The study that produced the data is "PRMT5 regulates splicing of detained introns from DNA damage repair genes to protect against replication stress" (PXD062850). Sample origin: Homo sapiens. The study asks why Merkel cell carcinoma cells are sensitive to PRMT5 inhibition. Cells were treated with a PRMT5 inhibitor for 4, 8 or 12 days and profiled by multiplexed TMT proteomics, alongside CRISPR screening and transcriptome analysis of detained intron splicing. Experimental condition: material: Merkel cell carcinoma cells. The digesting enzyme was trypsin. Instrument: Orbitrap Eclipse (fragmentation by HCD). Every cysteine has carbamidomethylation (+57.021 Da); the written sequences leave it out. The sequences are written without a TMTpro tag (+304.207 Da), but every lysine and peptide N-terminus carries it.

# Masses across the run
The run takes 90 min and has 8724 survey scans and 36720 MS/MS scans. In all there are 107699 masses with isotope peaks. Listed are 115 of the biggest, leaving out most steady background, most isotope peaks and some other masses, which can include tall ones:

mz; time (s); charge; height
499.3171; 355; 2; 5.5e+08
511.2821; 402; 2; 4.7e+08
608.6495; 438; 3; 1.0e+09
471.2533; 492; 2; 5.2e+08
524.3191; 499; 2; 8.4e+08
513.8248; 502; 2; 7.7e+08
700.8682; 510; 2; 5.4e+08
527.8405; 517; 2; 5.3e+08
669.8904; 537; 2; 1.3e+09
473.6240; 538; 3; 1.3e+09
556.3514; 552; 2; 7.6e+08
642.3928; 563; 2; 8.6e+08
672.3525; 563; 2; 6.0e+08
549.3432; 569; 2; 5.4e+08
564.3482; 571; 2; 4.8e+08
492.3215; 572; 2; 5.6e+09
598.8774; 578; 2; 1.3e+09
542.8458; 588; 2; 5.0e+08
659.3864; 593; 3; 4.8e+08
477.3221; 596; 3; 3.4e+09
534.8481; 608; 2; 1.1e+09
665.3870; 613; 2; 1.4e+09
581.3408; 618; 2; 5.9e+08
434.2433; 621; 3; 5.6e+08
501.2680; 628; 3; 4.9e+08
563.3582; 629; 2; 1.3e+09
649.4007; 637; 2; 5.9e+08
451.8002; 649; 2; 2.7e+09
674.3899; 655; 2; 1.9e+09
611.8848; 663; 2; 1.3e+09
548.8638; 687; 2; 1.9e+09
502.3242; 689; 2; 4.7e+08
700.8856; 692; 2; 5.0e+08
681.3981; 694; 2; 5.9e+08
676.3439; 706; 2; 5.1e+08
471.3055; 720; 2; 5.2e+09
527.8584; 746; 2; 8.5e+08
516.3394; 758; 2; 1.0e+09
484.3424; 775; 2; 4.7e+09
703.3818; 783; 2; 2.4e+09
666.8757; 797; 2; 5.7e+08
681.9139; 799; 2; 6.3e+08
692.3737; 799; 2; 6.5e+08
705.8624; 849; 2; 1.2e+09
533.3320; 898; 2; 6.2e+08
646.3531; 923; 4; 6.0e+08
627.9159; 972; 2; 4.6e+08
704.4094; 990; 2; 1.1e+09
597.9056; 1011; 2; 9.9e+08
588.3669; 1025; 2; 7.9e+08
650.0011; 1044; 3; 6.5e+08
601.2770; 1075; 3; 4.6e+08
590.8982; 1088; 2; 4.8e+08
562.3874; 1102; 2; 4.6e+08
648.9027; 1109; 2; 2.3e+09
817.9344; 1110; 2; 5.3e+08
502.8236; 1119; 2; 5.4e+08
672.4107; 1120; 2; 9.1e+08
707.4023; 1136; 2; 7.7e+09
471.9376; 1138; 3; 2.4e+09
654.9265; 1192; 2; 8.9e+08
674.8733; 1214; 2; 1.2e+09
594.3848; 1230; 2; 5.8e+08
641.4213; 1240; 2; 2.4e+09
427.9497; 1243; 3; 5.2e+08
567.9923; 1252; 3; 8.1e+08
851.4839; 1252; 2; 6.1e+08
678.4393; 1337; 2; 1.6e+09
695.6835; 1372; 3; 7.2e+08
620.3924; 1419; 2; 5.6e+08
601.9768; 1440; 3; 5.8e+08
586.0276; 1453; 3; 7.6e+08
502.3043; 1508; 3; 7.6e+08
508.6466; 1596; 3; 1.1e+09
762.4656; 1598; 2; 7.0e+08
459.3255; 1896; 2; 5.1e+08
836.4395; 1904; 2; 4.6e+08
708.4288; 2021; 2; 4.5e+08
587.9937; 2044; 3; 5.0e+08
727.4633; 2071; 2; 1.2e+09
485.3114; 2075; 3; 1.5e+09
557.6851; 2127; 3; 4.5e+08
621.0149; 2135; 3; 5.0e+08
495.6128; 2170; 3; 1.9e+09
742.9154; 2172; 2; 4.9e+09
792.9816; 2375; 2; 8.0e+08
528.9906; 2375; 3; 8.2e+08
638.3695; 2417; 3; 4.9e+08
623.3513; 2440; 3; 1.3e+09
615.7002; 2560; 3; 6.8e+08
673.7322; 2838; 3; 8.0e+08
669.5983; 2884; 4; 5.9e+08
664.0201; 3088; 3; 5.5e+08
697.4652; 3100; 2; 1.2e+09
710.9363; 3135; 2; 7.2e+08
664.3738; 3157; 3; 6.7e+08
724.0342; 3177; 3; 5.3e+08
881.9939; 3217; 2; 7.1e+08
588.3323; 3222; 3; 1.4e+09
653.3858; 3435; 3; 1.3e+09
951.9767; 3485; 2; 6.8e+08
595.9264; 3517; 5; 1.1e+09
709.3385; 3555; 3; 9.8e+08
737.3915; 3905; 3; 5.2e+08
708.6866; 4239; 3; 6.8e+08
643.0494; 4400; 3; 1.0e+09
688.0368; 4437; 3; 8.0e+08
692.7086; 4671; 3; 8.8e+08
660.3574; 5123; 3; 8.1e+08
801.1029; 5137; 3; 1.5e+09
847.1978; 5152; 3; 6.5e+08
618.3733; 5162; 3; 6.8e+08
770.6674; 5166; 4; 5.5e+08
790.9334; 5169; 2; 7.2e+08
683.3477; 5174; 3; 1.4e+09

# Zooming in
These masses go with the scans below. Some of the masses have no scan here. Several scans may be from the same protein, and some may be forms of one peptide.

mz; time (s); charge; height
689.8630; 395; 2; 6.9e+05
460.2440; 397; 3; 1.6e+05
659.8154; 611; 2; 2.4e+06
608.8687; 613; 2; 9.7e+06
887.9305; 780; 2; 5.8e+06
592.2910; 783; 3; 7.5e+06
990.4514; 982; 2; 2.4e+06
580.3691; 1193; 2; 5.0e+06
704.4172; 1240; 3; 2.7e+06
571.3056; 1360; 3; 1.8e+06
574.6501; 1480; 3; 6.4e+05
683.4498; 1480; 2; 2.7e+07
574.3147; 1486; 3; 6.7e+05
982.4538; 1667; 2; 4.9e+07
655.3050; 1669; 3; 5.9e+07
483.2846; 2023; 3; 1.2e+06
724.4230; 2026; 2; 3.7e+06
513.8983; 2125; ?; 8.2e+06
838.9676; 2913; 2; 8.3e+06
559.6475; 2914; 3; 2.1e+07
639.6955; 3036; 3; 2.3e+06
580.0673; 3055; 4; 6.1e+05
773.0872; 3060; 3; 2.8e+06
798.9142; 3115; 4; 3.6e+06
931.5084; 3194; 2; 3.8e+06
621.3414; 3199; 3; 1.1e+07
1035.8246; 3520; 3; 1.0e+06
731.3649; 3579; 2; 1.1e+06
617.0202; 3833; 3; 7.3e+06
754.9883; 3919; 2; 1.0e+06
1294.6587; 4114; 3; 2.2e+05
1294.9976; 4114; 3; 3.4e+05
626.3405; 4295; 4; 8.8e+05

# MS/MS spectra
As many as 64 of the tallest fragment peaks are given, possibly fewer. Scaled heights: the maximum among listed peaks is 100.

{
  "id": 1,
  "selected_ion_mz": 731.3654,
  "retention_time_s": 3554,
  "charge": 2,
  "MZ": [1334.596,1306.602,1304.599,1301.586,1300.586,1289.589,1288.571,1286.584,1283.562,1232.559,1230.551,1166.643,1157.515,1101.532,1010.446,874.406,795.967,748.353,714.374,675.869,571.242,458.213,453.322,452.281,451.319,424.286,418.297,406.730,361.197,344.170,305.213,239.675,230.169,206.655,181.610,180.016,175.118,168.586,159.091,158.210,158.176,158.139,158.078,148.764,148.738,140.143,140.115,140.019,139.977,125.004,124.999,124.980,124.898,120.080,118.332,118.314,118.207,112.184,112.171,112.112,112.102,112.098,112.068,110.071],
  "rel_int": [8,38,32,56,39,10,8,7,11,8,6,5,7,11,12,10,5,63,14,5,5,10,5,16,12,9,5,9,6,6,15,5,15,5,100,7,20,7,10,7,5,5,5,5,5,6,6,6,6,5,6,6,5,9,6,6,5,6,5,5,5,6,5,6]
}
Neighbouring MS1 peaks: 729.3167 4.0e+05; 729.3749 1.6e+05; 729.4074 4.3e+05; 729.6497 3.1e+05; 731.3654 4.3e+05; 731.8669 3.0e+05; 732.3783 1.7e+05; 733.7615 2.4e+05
Shortlist:
1. FFDCLNWR (prob. 95%)
Protein: CCR4-NOT transcription complex subunit 2 (CNOT2, Q9NZN8)
Peak labels: 175.118 -> y1, 361.197 -> y2, 748.353 -> y5, 1010.446 -> y7, 452.281 -> b1, 714.374 -> b3, 874.406 -> b4, 1101.532 -> b6, 344.170 -> y2-NH3, 458.213 -> y3-NH3, 424.286 -> a1, 120.080 -> immonium F, 159.091 -> immonium W, 305.213 -> cleaved tag

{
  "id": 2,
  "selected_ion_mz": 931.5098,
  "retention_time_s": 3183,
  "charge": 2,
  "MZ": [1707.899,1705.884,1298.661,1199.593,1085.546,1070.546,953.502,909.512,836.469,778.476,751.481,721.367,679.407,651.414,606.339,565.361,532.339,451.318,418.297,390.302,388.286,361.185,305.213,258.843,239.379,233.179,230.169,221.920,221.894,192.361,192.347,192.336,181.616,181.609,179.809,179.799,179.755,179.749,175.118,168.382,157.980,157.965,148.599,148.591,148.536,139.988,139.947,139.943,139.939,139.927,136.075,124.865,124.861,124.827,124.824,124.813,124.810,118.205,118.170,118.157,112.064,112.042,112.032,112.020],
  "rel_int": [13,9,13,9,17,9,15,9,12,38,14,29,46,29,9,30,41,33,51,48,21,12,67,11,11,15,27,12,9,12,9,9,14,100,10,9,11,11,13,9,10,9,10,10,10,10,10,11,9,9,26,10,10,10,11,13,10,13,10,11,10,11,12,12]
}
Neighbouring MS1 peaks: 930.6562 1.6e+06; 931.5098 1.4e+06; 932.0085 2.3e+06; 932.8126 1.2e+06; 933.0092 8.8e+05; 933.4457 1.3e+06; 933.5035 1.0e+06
Shortlist:
1. INFVMCEVNK (prob. 99%)
Protein: BAG family molecular chaperone regulator 5 (BAG5, Q9UL15)
Peak labels: 451.318 -> y1, 565.361 -> y2, 953.502 -> y5, 418.297 -> b1, 532.339 -> b2, 679.407 -> b3, 778.476 -> b4, 909.512 -> b5, 390.302 -> a1, 651.414 -> a3, 361.185 -> NFV internal, 305.213 -> cleaved tag

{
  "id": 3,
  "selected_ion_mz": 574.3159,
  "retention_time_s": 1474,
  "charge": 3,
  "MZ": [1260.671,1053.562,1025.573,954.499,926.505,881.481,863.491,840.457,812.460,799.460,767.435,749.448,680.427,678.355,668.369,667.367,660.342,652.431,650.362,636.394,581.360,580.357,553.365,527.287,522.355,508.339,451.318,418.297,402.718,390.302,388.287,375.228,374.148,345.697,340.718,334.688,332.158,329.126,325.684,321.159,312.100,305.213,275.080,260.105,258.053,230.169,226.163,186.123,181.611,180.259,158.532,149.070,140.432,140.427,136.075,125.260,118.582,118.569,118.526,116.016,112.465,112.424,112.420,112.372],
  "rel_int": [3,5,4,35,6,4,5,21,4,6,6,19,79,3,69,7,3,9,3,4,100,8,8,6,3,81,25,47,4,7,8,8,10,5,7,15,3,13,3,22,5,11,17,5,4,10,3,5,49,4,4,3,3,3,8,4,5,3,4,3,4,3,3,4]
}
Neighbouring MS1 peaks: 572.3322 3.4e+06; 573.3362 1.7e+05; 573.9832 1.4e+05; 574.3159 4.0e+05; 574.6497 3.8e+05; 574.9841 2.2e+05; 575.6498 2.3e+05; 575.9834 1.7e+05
Shortlist:
1. LYVCNVCGK (prob. 99%)
Protein: Zinc finger protein 623 (ZNF623, O75123)
Peak labels: 451.318 -> y1, 226.163 -> y1(2+), 508.339 -> y2, 668.369 -> y3, 334.688 -> y3(2+), 767.435 -> y4, 881.481 -> y5, 418.297 -> b1, 581.360 -> b2, 680.427 -> b3, 840.457 -> b4, 954.499 -> b5, 1053.562 -> b6, 650.362 -> y3-H2O, 390.302 -> a1, 553.365 -> a2, 652.431 -> a3, 812.460 -> a4, 926.505 -> a5, 1025.573 -> a6, 260.105 -> VC internal, 275.080 -> CN internal, 374.148 -> VCN internal, 136.075 -> immonium Y, 305.213 -> cleaved tag

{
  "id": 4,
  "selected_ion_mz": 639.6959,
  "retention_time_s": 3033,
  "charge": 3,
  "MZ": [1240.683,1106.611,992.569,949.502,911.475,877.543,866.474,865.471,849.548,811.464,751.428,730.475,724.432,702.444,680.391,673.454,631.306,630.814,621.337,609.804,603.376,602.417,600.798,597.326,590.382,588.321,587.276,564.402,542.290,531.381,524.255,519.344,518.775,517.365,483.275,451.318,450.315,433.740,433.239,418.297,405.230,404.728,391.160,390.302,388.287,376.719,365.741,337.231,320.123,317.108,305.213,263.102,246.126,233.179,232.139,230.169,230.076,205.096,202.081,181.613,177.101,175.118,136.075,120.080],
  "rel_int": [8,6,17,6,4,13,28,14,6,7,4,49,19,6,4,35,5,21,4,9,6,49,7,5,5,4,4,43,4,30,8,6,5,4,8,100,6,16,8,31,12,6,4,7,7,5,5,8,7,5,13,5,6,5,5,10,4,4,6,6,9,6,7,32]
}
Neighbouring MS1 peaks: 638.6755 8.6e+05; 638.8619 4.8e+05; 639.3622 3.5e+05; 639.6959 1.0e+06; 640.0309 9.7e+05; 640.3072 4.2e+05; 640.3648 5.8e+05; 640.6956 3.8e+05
Shortlist:
1. LLAAGFDNSCIK (prob. 99%)
Protein: TAF5-like RNA polymerase II p300/CBP-associated factor-associated factor 65 kDa subunit 5L (TAF5L, O75529)
Peak labels: 451.318 -> y1, 564.402 -> y2, 724.432 -> y3, 811.464 -> y4, 418.297 -> b1, 531.381 -> b2, 602.417 -> b3, 673.454 -> b4, 730.475 -> b5, 877.543 -> b6, 992.569 -> b7, 1106.611 -> b8, 390.302 -> a1, 849.548 -> a6, 177.101 -> GF-CO internal, 202.081 -> NS internal, 205.096 -> GF internal, 230.076 -> DN internal, 263.102 -> FD internal, 317.108 -> DNS internal, 320.123 -> GFD internal, 391.160 -> AGFD internal, 120.080 -> immonium F, 305.213 -> cleaved tag

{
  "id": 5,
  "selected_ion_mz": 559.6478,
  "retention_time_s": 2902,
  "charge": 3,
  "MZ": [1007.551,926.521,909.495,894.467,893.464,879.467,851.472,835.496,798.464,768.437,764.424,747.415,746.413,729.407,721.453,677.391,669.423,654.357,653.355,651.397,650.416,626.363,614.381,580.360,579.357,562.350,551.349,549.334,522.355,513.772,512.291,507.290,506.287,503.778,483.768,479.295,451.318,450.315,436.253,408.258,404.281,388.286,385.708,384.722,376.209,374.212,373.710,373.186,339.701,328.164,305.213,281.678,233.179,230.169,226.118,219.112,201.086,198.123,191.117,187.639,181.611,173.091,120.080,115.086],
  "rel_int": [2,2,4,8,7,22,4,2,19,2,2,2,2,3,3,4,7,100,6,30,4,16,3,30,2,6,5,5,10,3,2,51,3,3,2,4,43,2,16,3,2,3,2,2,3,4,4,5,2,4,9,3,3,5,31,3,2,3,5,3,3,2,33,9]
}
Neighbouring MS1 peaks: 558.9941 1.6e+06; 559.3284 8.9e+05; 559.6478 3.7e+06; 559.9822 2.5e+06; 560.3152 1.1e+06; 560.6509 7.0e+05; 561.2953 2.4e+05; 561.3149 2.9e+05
Shortlist:
1. MAFPQFAEK (prob. 99%)
Protein: Ubiquitin carboxyl-terminal hydrolase 14 (USP14, P54578)
Peak labels: 451.318 -> y1, 580.360 -> y2, 651.397 -> y3, 798.464 -> y4, 926.521 -> y5, 512.291 -> y6(2+), 436.253 -> b1, 507.290 -> b2, 654.357 -> b3, 879.467 -> b5, 562.350 -> y2-H2O, 281.678 -> y2-H2O(2+), 909.495 -> y5-NH3, 503.778 -> y6-NH3(2+), 408.258 -> a1, 479.295 -> a2, 626.363 -> a3, 851.472 -> a5, 173.091 -> AE-CO internal, 191.117 -> AF-CO internal, 198.123 -> PQ-CO internal, 201.086 -> AE internal, 219.112 -> AF internal, 226.118 -> PQ internal, 373.186 -> FPQ internal, 120.080 -> immonium F, 305.213 -> cleaved tag

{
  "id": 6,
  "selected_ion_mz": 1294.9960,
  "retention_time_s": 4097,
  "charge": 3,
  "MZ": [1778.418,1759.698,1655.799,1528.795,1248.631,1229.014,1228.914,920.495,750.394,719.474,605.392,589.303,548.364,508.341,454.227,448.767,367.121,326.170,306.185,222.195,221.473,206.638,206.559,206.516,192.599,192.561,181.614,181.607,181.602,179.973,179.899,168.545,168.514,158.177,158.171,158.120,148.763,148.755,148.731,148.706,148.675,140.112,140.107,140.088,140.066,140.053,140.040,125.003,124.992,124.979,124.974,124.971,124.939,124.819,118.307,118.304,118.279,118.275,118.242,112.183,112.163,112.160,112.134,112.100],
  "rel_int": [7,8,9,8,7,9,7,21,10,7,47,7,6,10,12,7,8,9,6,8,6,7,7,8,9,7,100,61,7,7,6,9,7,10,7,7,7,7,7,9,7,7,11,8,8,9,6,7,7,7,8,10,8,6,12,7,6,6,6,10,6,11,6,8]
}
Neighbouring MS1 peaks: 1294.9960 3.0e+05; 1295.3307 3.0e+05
Shortlist:
1. TNETVAQEAYESEVQPLDQVAAEEVELPGK via the M+1 peak (prob. 60%)
2. anything else (prob. 40%)
Protein: Rho GTPase-activating protein 32 (ARHGAP32, A7KAX9), if the peptide is right
Peak labels: 508.341 -> y2, 605.392 -> y3, 750.394 -> b4, 920.495 -> b6, 1248.631 -> b9

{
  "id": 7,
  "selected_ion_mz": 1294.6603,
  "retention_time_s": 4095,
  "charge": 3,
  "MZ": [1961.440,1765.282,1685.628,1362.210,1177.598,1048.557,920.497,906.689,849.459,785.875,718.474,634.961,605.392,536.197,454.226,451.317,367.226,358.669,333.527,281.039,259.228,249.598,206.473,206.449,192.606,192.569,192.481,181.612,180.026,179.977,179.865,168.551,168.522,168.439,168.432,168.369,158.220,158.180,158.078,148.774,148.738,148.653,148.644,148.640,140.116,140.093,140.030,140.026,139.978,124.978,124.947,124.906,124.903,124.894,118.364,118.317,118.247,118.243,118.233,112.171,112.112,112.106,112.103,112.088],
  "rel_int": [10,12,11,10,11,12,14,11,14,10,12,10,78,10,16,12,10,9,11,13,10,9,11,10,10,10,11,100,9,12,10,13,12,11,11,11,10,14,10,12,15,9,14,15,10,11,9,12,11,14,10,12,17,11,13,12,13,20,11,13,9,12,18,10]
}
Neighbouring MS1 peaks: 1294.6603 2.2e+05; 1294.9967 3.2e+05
Shortlist:
1. TNETVAQEAYESEVQPLDQVAAEEVELPGK (prob. 60%)
2. anything else (prob. 40%)
Protein: Rho GTPase-activating protein 32 (ARHGAP32, A7KAX9), if the peptide is right
Peak labels: 451.317 -> y1, 605.392 -> y3, 718.474 -> y4, 849.459 -> b5, 920.497 -> b6, 1048.557 -> b7, 1177.598 -> b8

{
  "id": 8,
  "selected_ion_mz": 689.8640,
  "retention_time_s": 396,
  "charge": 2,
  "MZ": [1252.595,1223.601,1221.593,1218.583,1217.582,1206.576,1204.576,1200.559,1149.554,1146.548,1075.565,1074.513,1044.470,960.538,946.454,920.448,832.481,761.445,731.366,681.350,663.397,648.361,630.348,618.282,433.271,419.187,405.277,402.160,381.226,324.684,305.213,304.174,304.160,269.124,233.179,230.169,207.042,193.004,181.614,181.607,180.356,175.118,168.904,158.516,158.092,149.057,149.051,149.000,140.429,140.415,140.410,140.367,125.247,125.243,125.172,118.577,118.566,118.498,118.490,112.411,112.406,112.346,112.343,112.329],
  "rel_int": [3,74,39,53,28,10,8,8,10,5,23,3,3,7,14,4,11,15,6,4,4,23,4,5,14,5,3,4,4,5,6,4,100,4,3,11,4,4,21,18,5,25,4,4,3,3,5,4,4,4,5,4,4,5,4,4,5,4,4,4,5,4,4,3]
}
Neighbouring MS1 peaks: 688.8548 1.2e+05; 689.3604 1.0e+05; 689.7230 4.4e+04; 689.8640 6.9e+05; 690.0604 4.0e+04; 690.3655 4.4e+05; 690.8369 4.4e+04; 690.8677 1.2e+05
Shortlist:
1. QSQLAQDER (prob. 99%)
Protein: Ubiquitin conjugation factor E4 B (UBE4B, O95155)
Peak labels: 175.118 -> y1, 304.160 -> y2, 419.187 -> y3, 618.282 -> y5, 731.366 -> y6, 946.454 -> y8, 433.271 -> b1, 648.361 -> b3, 761.445 -> b4, 832.481 -> b5, 960.538 -> b6, 1075.565 -> b7, 158.092 -> y1-NH3, 402.160 -> y3-NH3, 630.348 -> b3-H2O, 405.277 -> a1, 681.350 -> precursor-NH3(2+), 305.213 -> cleaved tag

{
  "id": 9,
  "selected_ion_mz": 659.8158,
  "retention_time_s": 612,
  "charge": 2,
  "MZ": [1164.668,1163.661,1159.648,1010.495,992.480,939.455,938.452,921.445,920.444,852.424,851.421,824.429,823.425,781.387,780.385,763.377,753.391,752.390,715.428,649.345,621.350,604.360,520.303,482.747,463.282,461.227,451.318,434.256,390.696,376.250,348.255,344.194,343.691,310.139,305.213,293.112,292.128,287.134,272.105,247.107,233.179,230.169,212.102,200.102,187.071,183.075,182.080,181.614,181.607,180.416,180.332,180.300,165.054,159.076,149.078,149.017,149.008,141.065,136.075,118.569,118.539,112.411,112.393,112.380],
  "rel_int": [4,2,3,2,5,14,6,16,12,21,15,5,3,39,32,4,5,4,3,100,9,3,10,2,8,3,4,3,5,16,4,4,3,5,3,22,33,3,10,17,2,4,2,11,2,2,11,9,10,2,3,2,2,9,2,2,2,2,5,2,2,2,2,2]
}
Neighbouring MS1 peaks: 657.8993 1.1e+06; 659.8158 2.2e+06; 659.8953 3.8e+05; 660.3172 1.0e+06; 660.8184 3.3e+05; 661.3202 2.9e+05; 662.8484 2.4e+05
Shortlist:
1. ASGEMASAQY (prob. 99%)
Protein: Ubiquitin carboxyl-terminal hydrolase 14 (USP14, P54578)
Peak labels: 182.080 -> y1, 310.139 -> y2, 376.250 -> b1, 463.282 -> b2, 520.303 -> b3, 649.345 -> b4, 780.385 -> b5, 851.421 -> b6, 938.452 -> b7, 292.128 -> y2-H2O, 293.112 -> y2-NH3, 920.444 -> b7-H2O, 348.255 -> a1, 621.350 -> a4, 752.390 -> a5, 823.425 -> a6, 141.065 -> AS-H2O internal, 159.076 -> AS internal, 187.071 -> GE internal, 200.102 -> AQ internal, 287.134 -> SAQ internal, 136.075 -> immonium Y, 305.213 -> cleaved tag

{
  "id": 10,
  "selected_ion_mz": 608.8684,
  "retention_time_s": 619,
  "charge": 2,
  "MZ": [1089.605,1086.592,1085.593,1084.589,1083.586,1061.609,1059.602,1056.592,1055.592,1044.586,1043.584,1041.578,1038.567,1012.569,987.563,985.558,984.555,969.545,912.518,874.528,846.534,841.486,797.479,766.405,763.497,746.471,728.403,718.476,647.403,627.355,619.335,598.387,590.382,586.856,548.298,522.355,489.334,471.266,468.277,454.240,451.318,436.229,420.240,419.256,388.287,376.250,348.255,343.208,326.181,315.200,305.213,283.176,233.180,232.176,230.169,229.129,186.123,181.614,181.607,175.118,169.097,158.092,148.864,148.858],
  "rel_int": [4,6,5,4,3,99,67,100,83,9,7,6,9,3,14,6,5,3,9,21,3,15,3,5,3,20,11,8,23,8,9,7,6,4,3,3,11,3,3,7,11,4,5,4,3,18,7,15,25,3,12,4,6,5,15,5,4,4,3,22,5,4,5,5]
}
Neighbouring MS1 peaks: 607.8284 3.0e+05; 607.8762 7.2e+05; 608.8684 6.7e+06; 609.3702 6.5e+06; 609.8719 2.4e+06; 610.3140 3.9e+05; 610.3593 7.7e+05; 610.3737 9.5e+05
Shortlist:
1. ALTGVQPAR (prob. 99%)
Protein: Ubiquitin carboxyl-terminal hydrolase 14 (USP14, P54578)
Peak labels: 175.118 -> y1, 343.208 -> y3, 471.266 -> y4, 627.355 -> y6, 728.403 -> y7, 841.486 -> y8, 376.250 -> b1, 489.334 -> b2, 590.382 -> b3, 647.403 -> b4, 746.471 -> b5, 874.528 -> b6, 158.092 -> y1-NH3, 229.129 -> y2-NH3, 326.181 -> y3-NH3, 454.240 -> y4-NH3, 348.255 -> a1, 718.476 -> a5, 846.534 -> a6, 305.213 -> cleaved tag

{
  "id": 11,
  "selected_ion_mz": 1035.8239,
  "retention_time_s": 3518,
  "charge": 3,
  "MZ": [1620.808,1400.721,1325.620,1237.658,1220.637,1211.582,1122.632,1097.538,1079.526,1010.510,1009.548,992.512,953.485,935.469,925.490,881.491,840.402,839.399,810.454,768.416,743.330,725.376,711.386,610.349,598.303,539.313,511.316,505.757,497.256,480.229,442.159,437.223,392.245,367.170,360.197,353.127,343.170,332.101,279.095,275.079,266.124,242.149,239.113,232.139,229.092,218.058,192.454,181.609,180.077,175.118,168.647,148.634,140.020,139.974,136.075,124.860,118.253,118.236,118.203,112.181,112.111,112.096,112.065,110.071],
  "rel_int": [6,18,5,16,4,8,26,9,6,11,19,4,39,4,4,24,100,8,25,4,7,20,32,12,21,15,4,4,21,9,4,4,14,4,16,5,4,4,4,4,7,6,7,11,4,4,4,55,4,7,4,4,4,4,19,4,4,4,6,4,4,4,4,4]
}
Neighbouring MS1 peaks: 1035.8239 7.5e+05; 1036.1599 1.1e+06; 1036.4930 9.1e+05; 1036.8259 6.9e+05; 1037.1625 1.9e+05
Shortlist:
1. SFADDIGSNNCGYYDLQAVLTHQGR (prob. 99%)
Protein: Ubiquitin carboxyl-terminal hydrolase 14 (USP14, P54578)
Peak labels: 175.118 -> y1, 232.139 -> y2, 360.197 -> y3, 497.256 -> y4, 598.303 -> y5, 711.386 -> y6, 810.454 -> y7, 881.491 -> y8, 1009.548 -> y9, 1122.632 -> y10, 1237.658 -> y11, 1400.721 -> y12, 1620.808 -> y14, 392.245 -> b1, 539.313 -> b2, 610.349 -> b3, 725.376 -> b4, 840.402 -> b5, 953.485 -> b6, 1010.510 -> b7, 1097.538 -> b8, 1211.582 -> b9, 1325.620 -> b10, 343.170 -> y3-NH3, 480.229 -> y4-NH3, 1220.637 -> y11-NH3, 935.469 -> b6-H2O, 1079.526 -> b8-H2O, 511.316 -> a2, 925.490 -> a6, 218.058 -> CG internal, 229.092 -> NN internal, 239.113 -> TH internal, 242.149 -> LQ internal, 266.124 -> HQ internal, 275.079 -> NC internal, 279.095 -> YD internal, 332.101 -> NCG internal, 367.170 -> THQ internal, 442.159 -> YYD internal, 110.071 -> immonium H, 136.075 -> immonium Y

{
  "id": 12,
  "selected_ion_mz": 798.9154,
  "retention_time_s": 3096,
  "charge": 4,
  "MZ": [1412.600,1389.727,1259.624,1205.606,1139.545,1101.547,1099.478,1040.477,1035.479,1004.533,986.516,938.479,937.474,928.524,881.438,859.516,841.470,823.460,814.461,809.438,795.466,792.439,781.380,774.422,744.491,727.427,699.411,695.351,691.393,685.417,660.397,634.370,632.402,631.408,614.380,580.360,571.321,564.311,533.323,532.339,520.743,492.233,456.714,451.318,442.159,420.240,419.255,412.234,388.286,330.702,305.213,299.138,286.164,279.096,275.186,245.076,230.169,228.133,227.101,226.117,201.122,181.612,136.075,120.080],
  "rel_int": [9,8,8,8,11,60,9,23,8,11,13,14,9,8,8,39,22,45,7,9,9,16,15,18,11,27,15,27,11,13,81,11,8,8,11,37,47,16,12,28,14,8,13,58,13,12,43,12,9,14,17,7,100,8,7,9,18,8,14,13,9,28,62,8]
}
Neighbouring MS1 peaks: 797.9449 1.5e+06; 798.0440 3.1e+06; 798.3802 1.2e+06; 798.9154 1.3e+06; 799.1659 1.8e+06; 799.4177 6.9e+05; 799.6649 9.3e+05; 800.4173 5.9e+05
Shortlist:
1. DITGTLSNPEVFNYGVETHEAYK (prob. 90%)
Protein: Ribosyldihydronicotinamide dehydrogenase [quinone] (NQO2, P16083)
Peak labels: 451.318 -> y1, 614.380 -> y2, 685.417 -> y3, 814.461 -> y4, 881.438 -> y12(2+), 420.240 -> b1, 533.323 -> b2, 634.370 -> b3, 691.393 -> b4, 792.439 -> b5, 774.422 -> b5-H2O, 120.080 -> immonium F, 136.075 -> immonium Y, 305.213 -> cleaved tag

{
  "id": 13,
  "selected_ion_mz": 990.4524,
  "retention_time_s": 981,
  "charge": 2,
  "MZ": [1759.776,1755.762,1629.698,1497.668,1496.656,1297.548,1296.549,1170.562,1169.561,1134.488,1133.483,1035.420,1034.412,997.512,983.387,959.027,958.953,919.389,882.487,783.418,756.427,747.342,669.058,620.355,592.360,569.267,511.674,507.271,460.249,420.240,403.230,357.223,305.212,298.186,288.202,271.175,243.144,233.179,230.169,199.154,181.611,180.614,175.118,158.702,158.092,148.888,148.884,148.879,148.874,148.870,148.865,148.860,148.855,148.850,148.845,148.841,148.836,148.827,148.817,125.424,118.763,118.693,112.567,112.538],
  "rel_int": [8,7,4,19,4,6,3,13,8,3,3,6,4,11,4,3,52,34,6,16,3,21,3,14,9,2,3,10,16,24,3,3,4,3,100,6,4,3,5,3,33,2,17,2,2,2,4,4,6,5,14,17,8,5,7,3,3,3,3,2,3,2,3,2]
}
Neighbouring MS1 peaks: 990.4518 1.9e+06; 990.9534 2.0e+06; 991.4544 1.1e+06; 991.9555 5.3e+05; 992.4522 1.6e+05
Shortlist:
1. DSLYVDGDCTM(+15.99)DIR (prob. 99%)
Protein: Isoform IIb of Profilin-2 (PFN2, P35080-2) (or a close relative)
Peak labels: 175.118 -> y1, 288.202 -> y2, 403.230 -> y3, 983.387 -> y8, 420.240 -> b1, 507.271 -> b2, 620.355 -> b3, 783.418 -> b4, 882.487 -> b5, 997.512 -> b6, 1169.561 -> b8, 158.092 -> y1-NH3, 271.175 -> y2-NH3, 747.342 -> y6-CH4SO, 919.389 -> y8-CH4SO, 1034.412 -> y9-CH4SO, 1133.483 -> y10-CH4SO, 1296.549 -> y11-CH4SO, 1496.656 -> y13-CH4SO, 592.360 -> a3, 305.212 -> cleaved tag, 1134.488 -> y10-CH4SO+i

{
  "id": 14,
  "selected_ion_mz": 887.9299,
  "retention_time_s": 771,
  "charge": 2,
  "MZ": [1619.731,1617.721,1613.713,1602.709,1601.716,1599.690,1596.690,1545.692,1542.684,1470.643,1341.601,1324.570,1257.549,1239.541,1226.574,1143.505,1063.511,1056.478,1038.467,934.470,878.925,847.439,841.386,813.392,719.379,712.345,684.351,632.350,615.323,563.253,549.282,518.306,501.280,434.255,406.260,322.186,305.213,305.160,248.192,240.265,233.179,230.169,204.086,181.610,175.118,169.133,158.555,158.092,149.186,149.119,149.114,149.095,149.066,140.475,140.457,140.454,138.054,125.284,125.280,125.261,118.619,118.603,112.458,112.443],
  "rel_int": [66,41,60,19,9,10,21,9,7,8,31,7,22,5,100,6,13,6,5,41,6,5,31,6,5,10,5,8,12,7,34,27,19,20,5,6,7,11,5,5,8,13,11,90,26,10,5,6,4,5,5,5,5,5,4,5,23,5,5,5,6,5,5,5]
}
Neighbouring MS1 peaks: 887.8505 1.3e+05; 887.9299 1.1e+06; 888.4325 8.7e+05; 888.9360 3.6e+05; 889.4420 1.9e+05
Shortlist:
1. EDYESQSNPVFR (prob. 99%)
Protein: Chloride channel CLIC-like protein 1 (CLCC1, Q96S66)
Peak labels: 175.118 -> y1, 322.186 -> y2, 518.306 -> y4, 632.350 -> y5, 719.379 -> y6, 847.439 -> y7, 934.470 -> y8, 1063.511 -> y9, 1226.574 -> y10, 1341.601 -> y11, 434.255 -> b1, 549.282 -> b2, 712.345 -> b3, 841.386 -> b4, 1056.478 -> b6, 1143.505 -> b7, 1257.549 -> b8, 158.092 -> y1-NH3, 305.160 -> y2-NH3, 501.280 -> y4-NH3, 615.323 -> y5-NH3, 1324.570 -> y11-NH3, 1038.467 -> b6-H2O, 1239.541 -> b8-H2O, 406.260 -> a1, 684.351 -> a3, 813.392 -> a4, 878.925 -> precursor-H2O(2+), 305.213 -> cleaved tag

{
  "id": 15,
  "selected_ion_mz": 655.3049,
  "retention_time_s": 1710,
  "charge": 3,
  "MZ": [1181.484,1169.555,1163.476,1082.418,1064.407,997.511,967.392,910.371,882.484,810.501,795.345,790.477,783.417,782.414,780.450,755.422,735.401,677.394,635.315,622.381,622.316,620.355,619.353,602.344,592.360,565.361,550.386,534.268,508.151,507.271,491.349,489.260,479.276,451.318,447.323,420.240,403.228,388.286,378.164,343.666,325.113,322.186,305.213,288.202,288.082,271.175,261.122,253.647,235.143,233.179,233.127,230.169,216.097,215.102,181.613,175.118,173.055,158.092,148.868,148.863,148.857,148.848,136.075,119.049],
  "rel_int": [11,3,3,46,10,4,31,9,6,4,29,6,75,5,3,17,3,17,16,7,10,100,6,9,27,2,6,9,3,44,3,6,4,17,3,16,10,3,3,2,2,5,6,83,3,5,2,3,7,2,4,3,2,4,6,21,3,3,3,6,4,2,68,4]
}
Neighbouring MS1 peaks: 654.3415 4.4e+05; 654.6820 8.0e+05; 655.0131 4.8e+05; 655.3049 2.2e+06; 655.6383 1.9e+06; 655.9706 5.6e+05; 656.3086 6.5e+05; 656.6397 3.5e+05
Against scan 13, the neutral mass is about 16.00 Da lighter. The peaks in common include scan 13's b3, b4, b5, b6, b8, y1, y2 and y3. Moved by the same mass: that scan's y8 to 967.392.
Shortlist:
1. DSLYVDGDCTMDIR (prob. 99%)
Protein: Isoform IIb of Profilin-2 (PFN2, P35080-2) (or a close relative)
Peak labels: 175.118 -> y1, 288.202 -> y2, 403.228 -> y3, 534.268 -> y4, 635.315 -> y5, 795.345 -> y6, 910.371 -> y7, 967.392 -> y8, 1082.418 -> y9, 1181.484 -> y10, 420.240 -> b1, 507.271 -> b2, 620.355 -> b3, 783.417 -> b4, 882.484 -> b5, 997.511 -> b6, 1169.555 -> b8, 158.092 -> y1-NH3, 271.175 -> y2-NH3, 1064.407 -> y9-H2O, 1163.476 -> y10-H2O, 489.260 -> b2-H2O, 602.344 -> b3-H2O, 479.276 -> a2, 592.360 -> a3, 755.422 -> a4, 173.055 -> DG internal, 215.102 -> VD internal, 288.082 -> DGD internal, 378.164 -> YVD internal, 508.151 -> DCTM internal, 136.075 -> immonium Y, 305.213 -> cleaved tag

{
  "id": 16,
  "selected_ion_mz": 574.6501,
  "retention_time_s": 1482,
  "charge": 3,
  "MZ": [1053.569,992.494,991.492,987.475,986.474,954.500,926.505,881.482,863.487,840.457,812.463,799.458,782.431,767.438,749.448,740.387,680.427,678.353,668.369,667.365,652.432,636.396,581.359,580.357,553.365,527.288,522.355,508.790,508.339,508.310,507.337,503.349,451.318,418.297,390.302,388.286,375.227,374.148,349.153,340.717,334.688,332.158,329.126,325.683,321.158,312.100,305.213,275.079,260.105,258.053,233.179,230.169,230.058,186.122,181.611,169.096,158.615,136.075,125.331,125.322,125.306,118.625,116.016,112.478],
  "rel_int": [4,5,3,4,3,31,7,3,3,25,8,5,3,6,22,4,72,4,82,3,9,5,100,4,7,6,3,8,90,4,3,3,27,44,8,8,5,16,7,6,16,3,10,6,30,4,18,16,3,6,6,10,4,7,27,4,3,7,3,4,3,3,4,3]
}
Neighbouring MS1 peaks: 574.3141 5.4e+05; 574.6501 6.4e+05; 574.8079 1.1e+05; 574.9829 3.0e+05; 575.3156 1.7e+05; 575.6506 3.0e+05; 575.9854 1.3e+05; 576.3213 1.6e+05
Shortlist:
1. LYVCNVCGK via the M+1 peak (prob. 99%)
Protein: Zinc finger protein 623 (ZNF623, O75123)
Peak labels: 451.318 -> y1, 508.339 -> y2, 668.369 -> y3, 334.688 -> y3(2+), 767.438 -> y4, 881.482 -> y5, 418.297 -> b1, 581.359 -> b2, 680.427 -> b3, 840.457 -> b4, 954.500 -> b5, 1053.569 -> b6, 390.302 -> a1, 553.365 -> a2, 652.432 -> a3, 812.463 -> a4, 926.505 -> a5, 260.105 -> VC internal, 275.079 -> CN internal, 374.148 -> VCN internal, 136.075 -> immonium Y, 305.213 -> cleaved tag

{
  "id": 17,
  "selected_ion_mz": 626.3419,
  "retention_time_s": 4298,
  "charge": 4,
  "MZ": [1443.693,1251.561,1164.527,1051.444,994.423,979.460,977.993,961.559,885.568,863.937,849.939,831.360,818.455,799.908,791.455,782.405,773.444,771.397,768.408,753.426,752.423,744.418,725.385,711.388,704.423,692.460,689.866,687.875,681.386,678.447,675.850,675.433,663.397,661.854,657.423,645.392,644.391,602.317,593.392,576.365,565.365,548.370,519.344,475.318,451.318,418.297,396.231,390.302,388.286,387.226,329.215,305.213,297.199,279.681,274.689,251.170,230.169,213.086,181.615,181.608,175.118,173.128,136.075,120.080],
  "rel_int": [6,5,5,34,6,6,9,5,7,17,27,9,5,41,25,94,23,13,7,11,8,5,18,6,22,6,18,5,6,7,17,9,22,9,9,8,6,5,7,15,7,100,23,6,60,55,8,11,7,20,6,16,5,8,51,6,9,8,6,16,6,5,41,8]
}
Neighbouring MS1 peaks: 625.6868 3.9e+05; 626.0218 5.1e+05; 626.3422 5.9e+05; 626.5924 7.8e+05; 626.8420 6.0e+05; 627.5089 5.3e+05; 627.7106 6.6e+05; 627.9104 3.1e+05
Shortlist:
1. ITGQSLGYGFVNYIDPK with a sodium ion in place of a proton (+21.982 Da); the site is not settled (prob. 90%)
Protein: ELAV-like protein 2 (ELAVL2, Q12926) (or a close relative)
Peak labels: 451.318 -> y1, 548.370 -> y2, 274.689 -> y2(2+), 689.866 -> y9(2+), 771.397 -> y10(2+), 799.908 -> y11(2+), 418.297 -> b1, 519.344 -> b2, 576.365 -> b3, 704.423 -> b4, 791.455 -> b5, 961.559 -> b7, 773.444 -> b5-H2O, 390.302 -> a1, 120.080 -> immonium F, 136.075 -> immonium Y, 305.213 -> cleaved tag

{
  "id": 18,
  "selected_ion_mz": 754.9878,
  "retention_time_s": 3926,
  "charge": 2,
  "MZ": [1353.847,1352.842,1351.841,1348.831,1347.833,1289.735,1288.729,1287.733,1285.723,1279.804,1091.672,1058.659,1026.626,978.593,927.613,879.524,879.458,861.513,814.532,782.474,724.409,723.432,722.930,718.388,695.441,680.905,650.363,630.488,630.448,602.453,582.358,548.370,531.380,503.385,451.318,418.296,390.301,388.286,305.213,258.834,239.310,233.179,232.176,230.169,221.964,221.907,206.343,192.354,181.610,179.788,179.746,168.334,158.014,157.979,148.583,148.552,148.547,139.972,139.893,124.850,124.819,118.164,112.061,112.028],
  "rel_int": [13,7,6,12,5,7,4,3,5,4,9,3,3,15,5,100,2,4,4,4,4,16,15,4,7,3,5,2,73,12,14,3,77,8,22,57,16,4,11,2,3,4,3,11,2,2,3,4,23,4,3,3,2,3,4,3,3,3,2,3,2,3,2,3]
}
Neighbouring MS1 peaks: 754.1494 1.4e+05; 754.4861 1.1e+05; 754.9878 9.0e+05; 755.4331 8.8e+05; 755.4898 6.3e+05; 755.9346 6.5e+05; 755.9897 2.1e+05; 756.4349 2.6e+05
Shortlist:
1. LLVPSLMK (prob. 99%)
Protein: Ubiquitin conjugation factor E4 B (UBE4B, O95155)
Peak labels: 451.318 -> y1, 582.358 -> y2, 695.441 -> y3, 782.474 -> y4, 879.524 -> y5, 978.593 -> y6, 1091.672 -> y7, 418.296 -> b1, 531.380 -> b2, 630.448 -> b3, 814.532 -> b5, 927.613 -> b6, 1058.659 -> b7, 861.513 -> y5-H2O, 390.301 -> a1, 503.385 -> a2, 602.453 -> a3, 305.213 -> cleaved tag

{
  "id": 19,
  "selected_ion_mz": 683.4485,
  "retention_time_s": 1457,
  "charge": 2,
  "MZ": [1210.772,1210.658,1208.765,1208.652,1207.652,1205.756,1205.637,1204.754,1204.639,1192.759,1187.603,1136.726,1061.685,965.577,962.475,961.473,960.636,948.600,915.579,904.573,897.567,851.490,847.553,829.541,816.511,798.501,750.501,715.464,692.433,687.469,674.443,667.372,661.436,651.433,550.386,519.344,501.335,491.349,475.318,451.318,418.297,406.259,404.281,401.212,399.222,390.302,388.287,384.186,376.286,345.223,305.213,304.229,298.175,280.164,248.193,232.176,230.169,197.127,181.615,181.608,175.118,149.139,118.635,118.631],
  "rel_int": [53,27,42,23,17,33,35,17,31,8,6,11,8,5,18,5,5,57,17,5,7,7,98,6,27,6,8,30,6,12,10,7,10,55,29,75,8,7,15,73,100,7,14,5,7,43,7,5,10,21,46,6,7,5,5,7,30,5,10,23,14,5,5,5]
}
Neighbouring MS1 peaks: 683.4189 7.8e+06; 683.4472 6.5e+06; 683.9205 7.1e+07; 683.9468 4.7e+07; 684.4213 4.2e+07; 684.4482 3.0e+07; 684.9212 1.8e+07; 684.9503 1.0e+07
Shortlist:
1. ITPVTVK (prob. 99%)
Protein: Nucleolar and coiled-body phosphoprotein 1 (NOLC1, Q14978)
Peak labels: 451.318 -> y1, 550.386 -> y2, 651.433 -> y3, 750.501 -> y4, 847.553 -> y5, 948.600 -> y6, 418.297 -> b1, 519.344 -> b2, 715.464 -> b4, 816.511 -> b5, 915.579 -> b6, 829.541 -> y5-H2O, 501.335 -> b2-H2O, 798.501 -> b5-H2O, 897.567 -> b6-H2O, 390.302 -> a1, 491.349 -> a2, 687.469 -> a4, 674.443 -> precursor-H2O(2+), 197.127 -> PV internal, 280.164 -> TPV-H2O internal, 298.175 -> TPV internal, 399.222 -> TPVT internal, 305.213 -> cleaved tag

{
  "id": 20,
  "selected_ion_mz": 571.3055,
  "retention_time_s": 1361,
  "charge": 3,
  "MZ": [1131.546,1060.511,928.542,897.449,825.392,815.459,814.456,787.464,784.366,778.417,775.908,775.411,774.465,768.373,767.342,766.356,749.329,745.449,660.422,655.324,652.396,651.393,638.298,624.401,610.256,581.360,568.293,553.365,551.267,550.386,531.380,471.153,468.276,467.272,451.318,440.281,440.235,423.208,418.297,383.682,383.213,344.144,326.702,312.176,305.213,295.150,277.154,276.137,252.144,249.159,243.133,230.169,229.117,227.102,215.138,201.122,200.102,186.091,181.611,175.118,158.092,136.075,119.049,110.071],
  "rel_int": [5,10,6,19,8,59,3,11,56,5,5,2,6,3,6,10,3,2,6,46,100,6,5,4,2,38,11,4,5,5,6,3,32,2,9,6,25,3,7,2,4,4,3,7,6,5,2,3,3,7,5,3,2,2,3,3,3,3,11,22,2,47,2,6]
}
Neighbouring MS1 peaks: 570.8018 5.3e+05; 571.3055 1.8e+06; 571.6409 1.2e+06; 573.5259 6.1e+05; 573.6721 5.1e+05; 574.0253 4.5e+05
Shortlist:
1. YIAYIESQGAHR (prob. 99%)
Protein: Lysine-specific demethylase 4A (KDM4A, O75164)
Peak labels: 175.118 -> y1, 312.176 -> y2, 383.213 -> y3, 440.235 -> y4, 568.293 -> y5, 655.324 -> y6, 784.366 -> y7, 897.449 -> y8, 1060.511 -> y9, 1131.546 -> y10, 468.276 -> b1, 581.360 -> b2, 652.396 -> b3, 815.459 -> b4, 928.542 -> b5, 158.092 -> y1-NH3, 295.150 -> y2-NH3, 423.208 -> y4-NH3, 551.267 -> y5-NH3, 276.137 -> y5-NH3(2+), 638.298 -> y6-NH3, 766.356 -> y7-H2O, 767.342 -> y7-NH3, 383.682 -> y7-H2O(2+), 440.281 -> a1, 553.365 -> a2, 624.401 -> a3, 787.464 -> a4, 215.138 -> IE-CO internal, 243.133 -> IE internal, 249.159 -> YI-CO internal, 277.154 -> YI internal, 110.071 -> immonium H, 136.075 -> immonium Y, 305.213 -> cleaved tag

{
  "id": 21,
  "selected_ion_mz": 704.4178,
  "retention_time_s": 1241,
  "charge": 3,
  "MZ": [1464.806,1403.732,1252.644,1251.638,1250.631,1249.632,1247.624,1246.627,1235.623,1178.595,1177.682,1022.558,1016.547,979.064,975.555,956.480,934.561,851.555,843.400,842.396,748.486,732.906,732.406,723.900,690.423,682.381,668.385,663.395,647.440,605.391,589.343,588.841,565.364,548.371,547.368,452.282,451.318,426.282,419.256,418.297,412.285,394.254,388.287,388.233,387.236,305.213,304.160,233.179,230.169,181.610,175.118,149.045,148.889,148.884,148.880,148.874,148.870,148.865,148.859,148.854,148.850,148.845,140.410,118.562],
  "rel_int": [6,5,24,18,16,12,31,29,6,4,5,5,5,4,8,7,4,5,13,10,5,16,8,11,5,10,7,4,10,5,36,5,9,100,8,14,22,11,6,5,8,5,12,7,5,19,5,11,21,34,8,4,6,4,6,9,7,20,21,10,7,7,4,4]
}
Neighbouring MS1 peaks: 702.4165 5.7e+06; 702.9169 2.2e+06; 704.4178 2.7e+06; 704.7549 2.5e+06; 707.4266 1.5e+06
Shortlist:
1. NKPNDWTVPK (prob. 99%)
Protein: D-glucuronyl C5-epimerase (GLCE, O94923)
Peak labels: 451.318 -> y1, 548.371 -> y2, 647.440 -> y3, 748.486 -> y4, 934.561 -> y5, 419.256 -> b1, 851.555 -> b2, 426.282 -> b2(2+), 1177.682 -> b5, 589.343 -> b5(2+), 682.381 -> b6(2+), 1464.806 -> b7, 732.906 -> b7(2+), 723.900 -> b7-H2O(2+), 305.213 -> cleaved tag

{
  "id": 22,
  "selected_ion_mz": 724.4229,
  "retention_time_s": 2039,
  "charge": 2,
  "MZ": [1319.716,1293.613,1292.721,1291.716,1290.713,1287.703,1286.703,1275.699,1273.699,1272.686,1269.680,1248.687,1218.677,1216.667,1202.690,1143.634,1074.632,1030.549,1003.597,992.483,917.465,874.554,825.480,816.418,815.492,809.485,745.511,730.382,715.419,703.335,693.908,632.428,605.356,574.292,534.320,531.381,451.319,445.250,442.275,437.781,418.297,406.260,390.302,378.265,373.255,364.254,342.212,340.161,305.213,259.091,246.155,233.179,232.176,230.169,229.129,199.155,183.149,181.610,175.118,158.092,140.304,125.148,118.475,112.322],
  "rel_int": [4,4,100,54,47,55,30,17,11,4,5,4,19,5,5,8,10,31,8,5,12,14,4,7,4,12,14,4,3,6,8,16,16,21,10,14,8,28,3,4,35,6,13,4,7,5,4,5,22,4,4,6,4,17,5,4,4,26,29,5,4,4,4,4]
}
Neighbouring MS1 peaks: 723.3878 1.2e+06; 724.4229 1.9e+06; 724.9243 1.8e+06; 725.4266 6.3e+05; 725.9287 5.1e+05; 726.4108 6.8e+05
Shortlist:
1. LLTLEEAQAR (prob. 99%)
Protein: Rho GTPase-activating protein 32 (ARHGAP32, A7KAX9) (or a close relative)
Peak labels: 175.118 -> y1, 246.155 -> y2, 445.250 -> y4, 574.292 -> y5, 703.335 -> y6, 816.418 -> y7, 917.465 -> y8, 1030.549 -> y9, 418.297 -> b1, 531.381 -> b2, 632.428 -> b3, 745.511 -> b4, 874.554 -> b5, 1003.597 -> b6, 1074.632 -> b7, 1202.690 -> b8, 158.092 -> y1-NH3, 229.129 -> y2-NH3, 390.302 -> a1, 715.419 -> precursor-H2O(2+), 305.213 -> cleaved tag

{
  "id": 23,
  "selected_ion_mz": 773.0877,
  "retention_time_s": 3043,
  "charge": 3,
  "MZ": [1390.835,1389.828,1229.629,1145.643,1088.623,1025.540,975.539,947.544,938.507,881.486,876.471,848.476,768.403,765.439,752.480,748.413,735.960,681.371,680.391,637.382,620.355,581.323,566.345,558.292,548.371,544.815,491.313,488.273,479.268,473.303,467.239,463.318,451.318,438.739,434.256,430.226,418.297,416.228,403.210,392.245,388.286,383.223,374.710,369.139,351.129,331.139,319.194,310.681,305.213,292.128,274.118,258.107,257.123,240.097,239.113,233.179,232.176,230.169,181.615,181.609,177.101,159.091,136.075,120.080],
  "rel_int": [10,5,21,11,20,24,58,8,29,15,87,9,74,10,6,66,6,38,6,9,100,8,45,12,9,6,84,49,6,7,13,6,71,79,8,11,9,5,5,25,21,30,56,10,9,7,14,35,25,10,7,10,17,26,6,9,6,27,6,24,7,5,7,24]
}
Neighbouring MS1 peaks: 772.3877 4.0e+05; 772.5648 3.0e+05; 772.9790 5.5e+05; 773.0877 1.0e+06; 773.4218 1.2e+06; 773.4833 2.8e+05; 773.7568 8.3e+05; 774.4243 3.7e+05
Shortlist:
1. SVEQQVIGFSGLSDDK (prob. 99%)
Protein: BAG family molecular chaperone regulator 5 (BAG5, Q9UL15)
Peak labels: 451.318 -> y1, 566.345 -> y2, 681.371 -> y3, 768.403 -> y4, 881.486 -> y5, 938.507 -> y6, 1025.540 -> y7, 1229.629 -> y9, 392.245 -> b1, 491.313 -> b2, 620.355 -> b3, 748.413 -> b4, 876.471 -> b5, 975.539 -> b6, 1088.623 -> b7, 1145.643 -> b8, 473.303 -> b2-H2O, 463.318 -> a2, 848.476 -> a5, 947.544 -> a6, 240.097 -> EQ-H2O internal, 257.123 -> QQ internal, 258.107 -> EQ internal, 274.118 -> GFS-H2O internal, 292.128 -> GFS internal, 120.080 -> immonium F, 305.213 -> cleaved tag

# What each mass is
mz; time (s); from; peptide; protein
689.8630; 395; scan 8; QSQLAQDER; UBE4B
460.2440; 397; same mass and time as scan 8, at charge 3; QSQLAQDER; UBE4B
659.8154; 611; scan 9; ASGEMASAQY; USP14
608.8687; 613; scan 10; ALTGVQPAR; USP14
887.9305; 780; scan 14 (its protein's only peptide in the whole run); EDYESQSNPVFR; CLCC1 (rests on one peptide)
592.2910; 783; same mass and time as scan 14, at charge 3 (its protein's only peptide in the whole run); EDYESQSNPVFR; CLCC1 (rests on one peptide)
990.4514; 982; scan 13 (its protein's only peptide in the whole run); DSLYVDGDCTM(+15.99)DIR; PFN2 (or a close relative) (rests on one peptide)
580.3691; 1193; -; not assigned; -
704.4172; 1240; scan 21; NKPNDWTVPK; GLCE
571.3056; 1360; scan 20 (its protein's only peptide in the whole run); YIAYIESQGAHR; KDM4A (rests on one peptide)
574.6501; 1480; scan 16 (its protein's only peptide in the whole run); LYVCNVCGK via the M+1 peak; ZNF623 (rests on one peptide)
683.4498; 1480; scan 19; ITPVTVK; NOLC1
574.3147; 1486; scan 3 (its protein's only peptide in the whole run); LYVCNVCGK; ZNF623 (rests on one peptide)
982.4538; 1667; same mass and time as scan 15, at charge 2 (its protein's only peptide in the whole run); DSLYVDGDCTMDIR; PFN2 (or a close relative) (rests on one peptide)
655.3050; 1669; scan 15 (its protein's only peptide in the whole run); DSLYVDGDCTMDIR; PFN2 (or a close relative) (rests on one peptide)
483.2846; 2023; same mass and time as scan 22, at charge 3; LLTLEEAQAR; ARHGAP32 (or a close relative)
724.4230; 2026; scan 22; LLTLEEAQAR; ARHGAP32 (or a close relative)
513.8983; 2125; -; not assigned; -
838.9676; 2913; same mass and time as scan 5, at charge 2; MAFPQFAEK; USP14
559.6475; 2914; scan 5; MAFPQFAEK; USP14
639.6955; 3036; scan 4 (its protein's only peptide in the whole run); LLAAGFDNSCIK; TAF5L (rests on one peptide)
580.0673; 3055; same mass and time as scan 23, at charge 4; SVEQQVIGFSGLSDDK; BAG5
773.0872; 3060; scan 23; SVEQQVIGFSGLSDDK; BAG5
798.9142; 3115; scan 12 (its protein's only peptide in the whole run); DITGTLSNPEVFNYGVETHEAYK; NQO2 (rests on one peptide)
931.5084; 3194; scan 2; INFVMCEVNK; BAG5
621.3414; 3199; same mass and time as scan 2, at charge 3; INFVMCEVNK; BAG5
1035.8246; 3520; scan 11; SFADDIGSNNCGYYDLQAVLTHQGR; USP14
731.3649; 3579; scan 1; FFDCLNWR; CNOT2
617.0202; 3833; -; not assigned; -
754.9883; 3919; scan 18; LLVPSLMK; UBE4B
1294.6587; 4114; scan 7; TNETVAQEAYESEVQPLDQVAAEEVELPGK (uncertain); ARHGAP32, if the peptide is right
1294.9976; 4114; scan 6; TNETVAQEAYESEVQPLDQVAAEEVELPGK via the M+1 peak (uncertain); ARHGAP32, if the peptide is right
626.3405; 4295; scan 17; ITGQSLGYGFVNYIDPK with a sodium ion in place of a proton (+21.982 Da); the site is not settled; ELAVL2 (or a close relative)

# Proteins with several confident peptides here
- Scans 2 and 23: 2 peptides of BAG family molecular chaperone regulator 5 (BAG5, Q9UL15). These scans cover residues 22-37 and 186-195 of its 447 residues.
- Scans 5, 9, 10 and 11: 4 peptides of Ubiquitin carboxyl-terminal hydrolase 14 (USP14, P54578). These scans cover residues 35-43, 142-151, 181-189 and 405-429 of its 494 residues.
- Scans 8 and 18: 2 peptides of Ubiquitin conjugation factor E4 B (UBE4B, O95155). These scans cover residues 965-972 and 1073-1081 of its 1302 residues.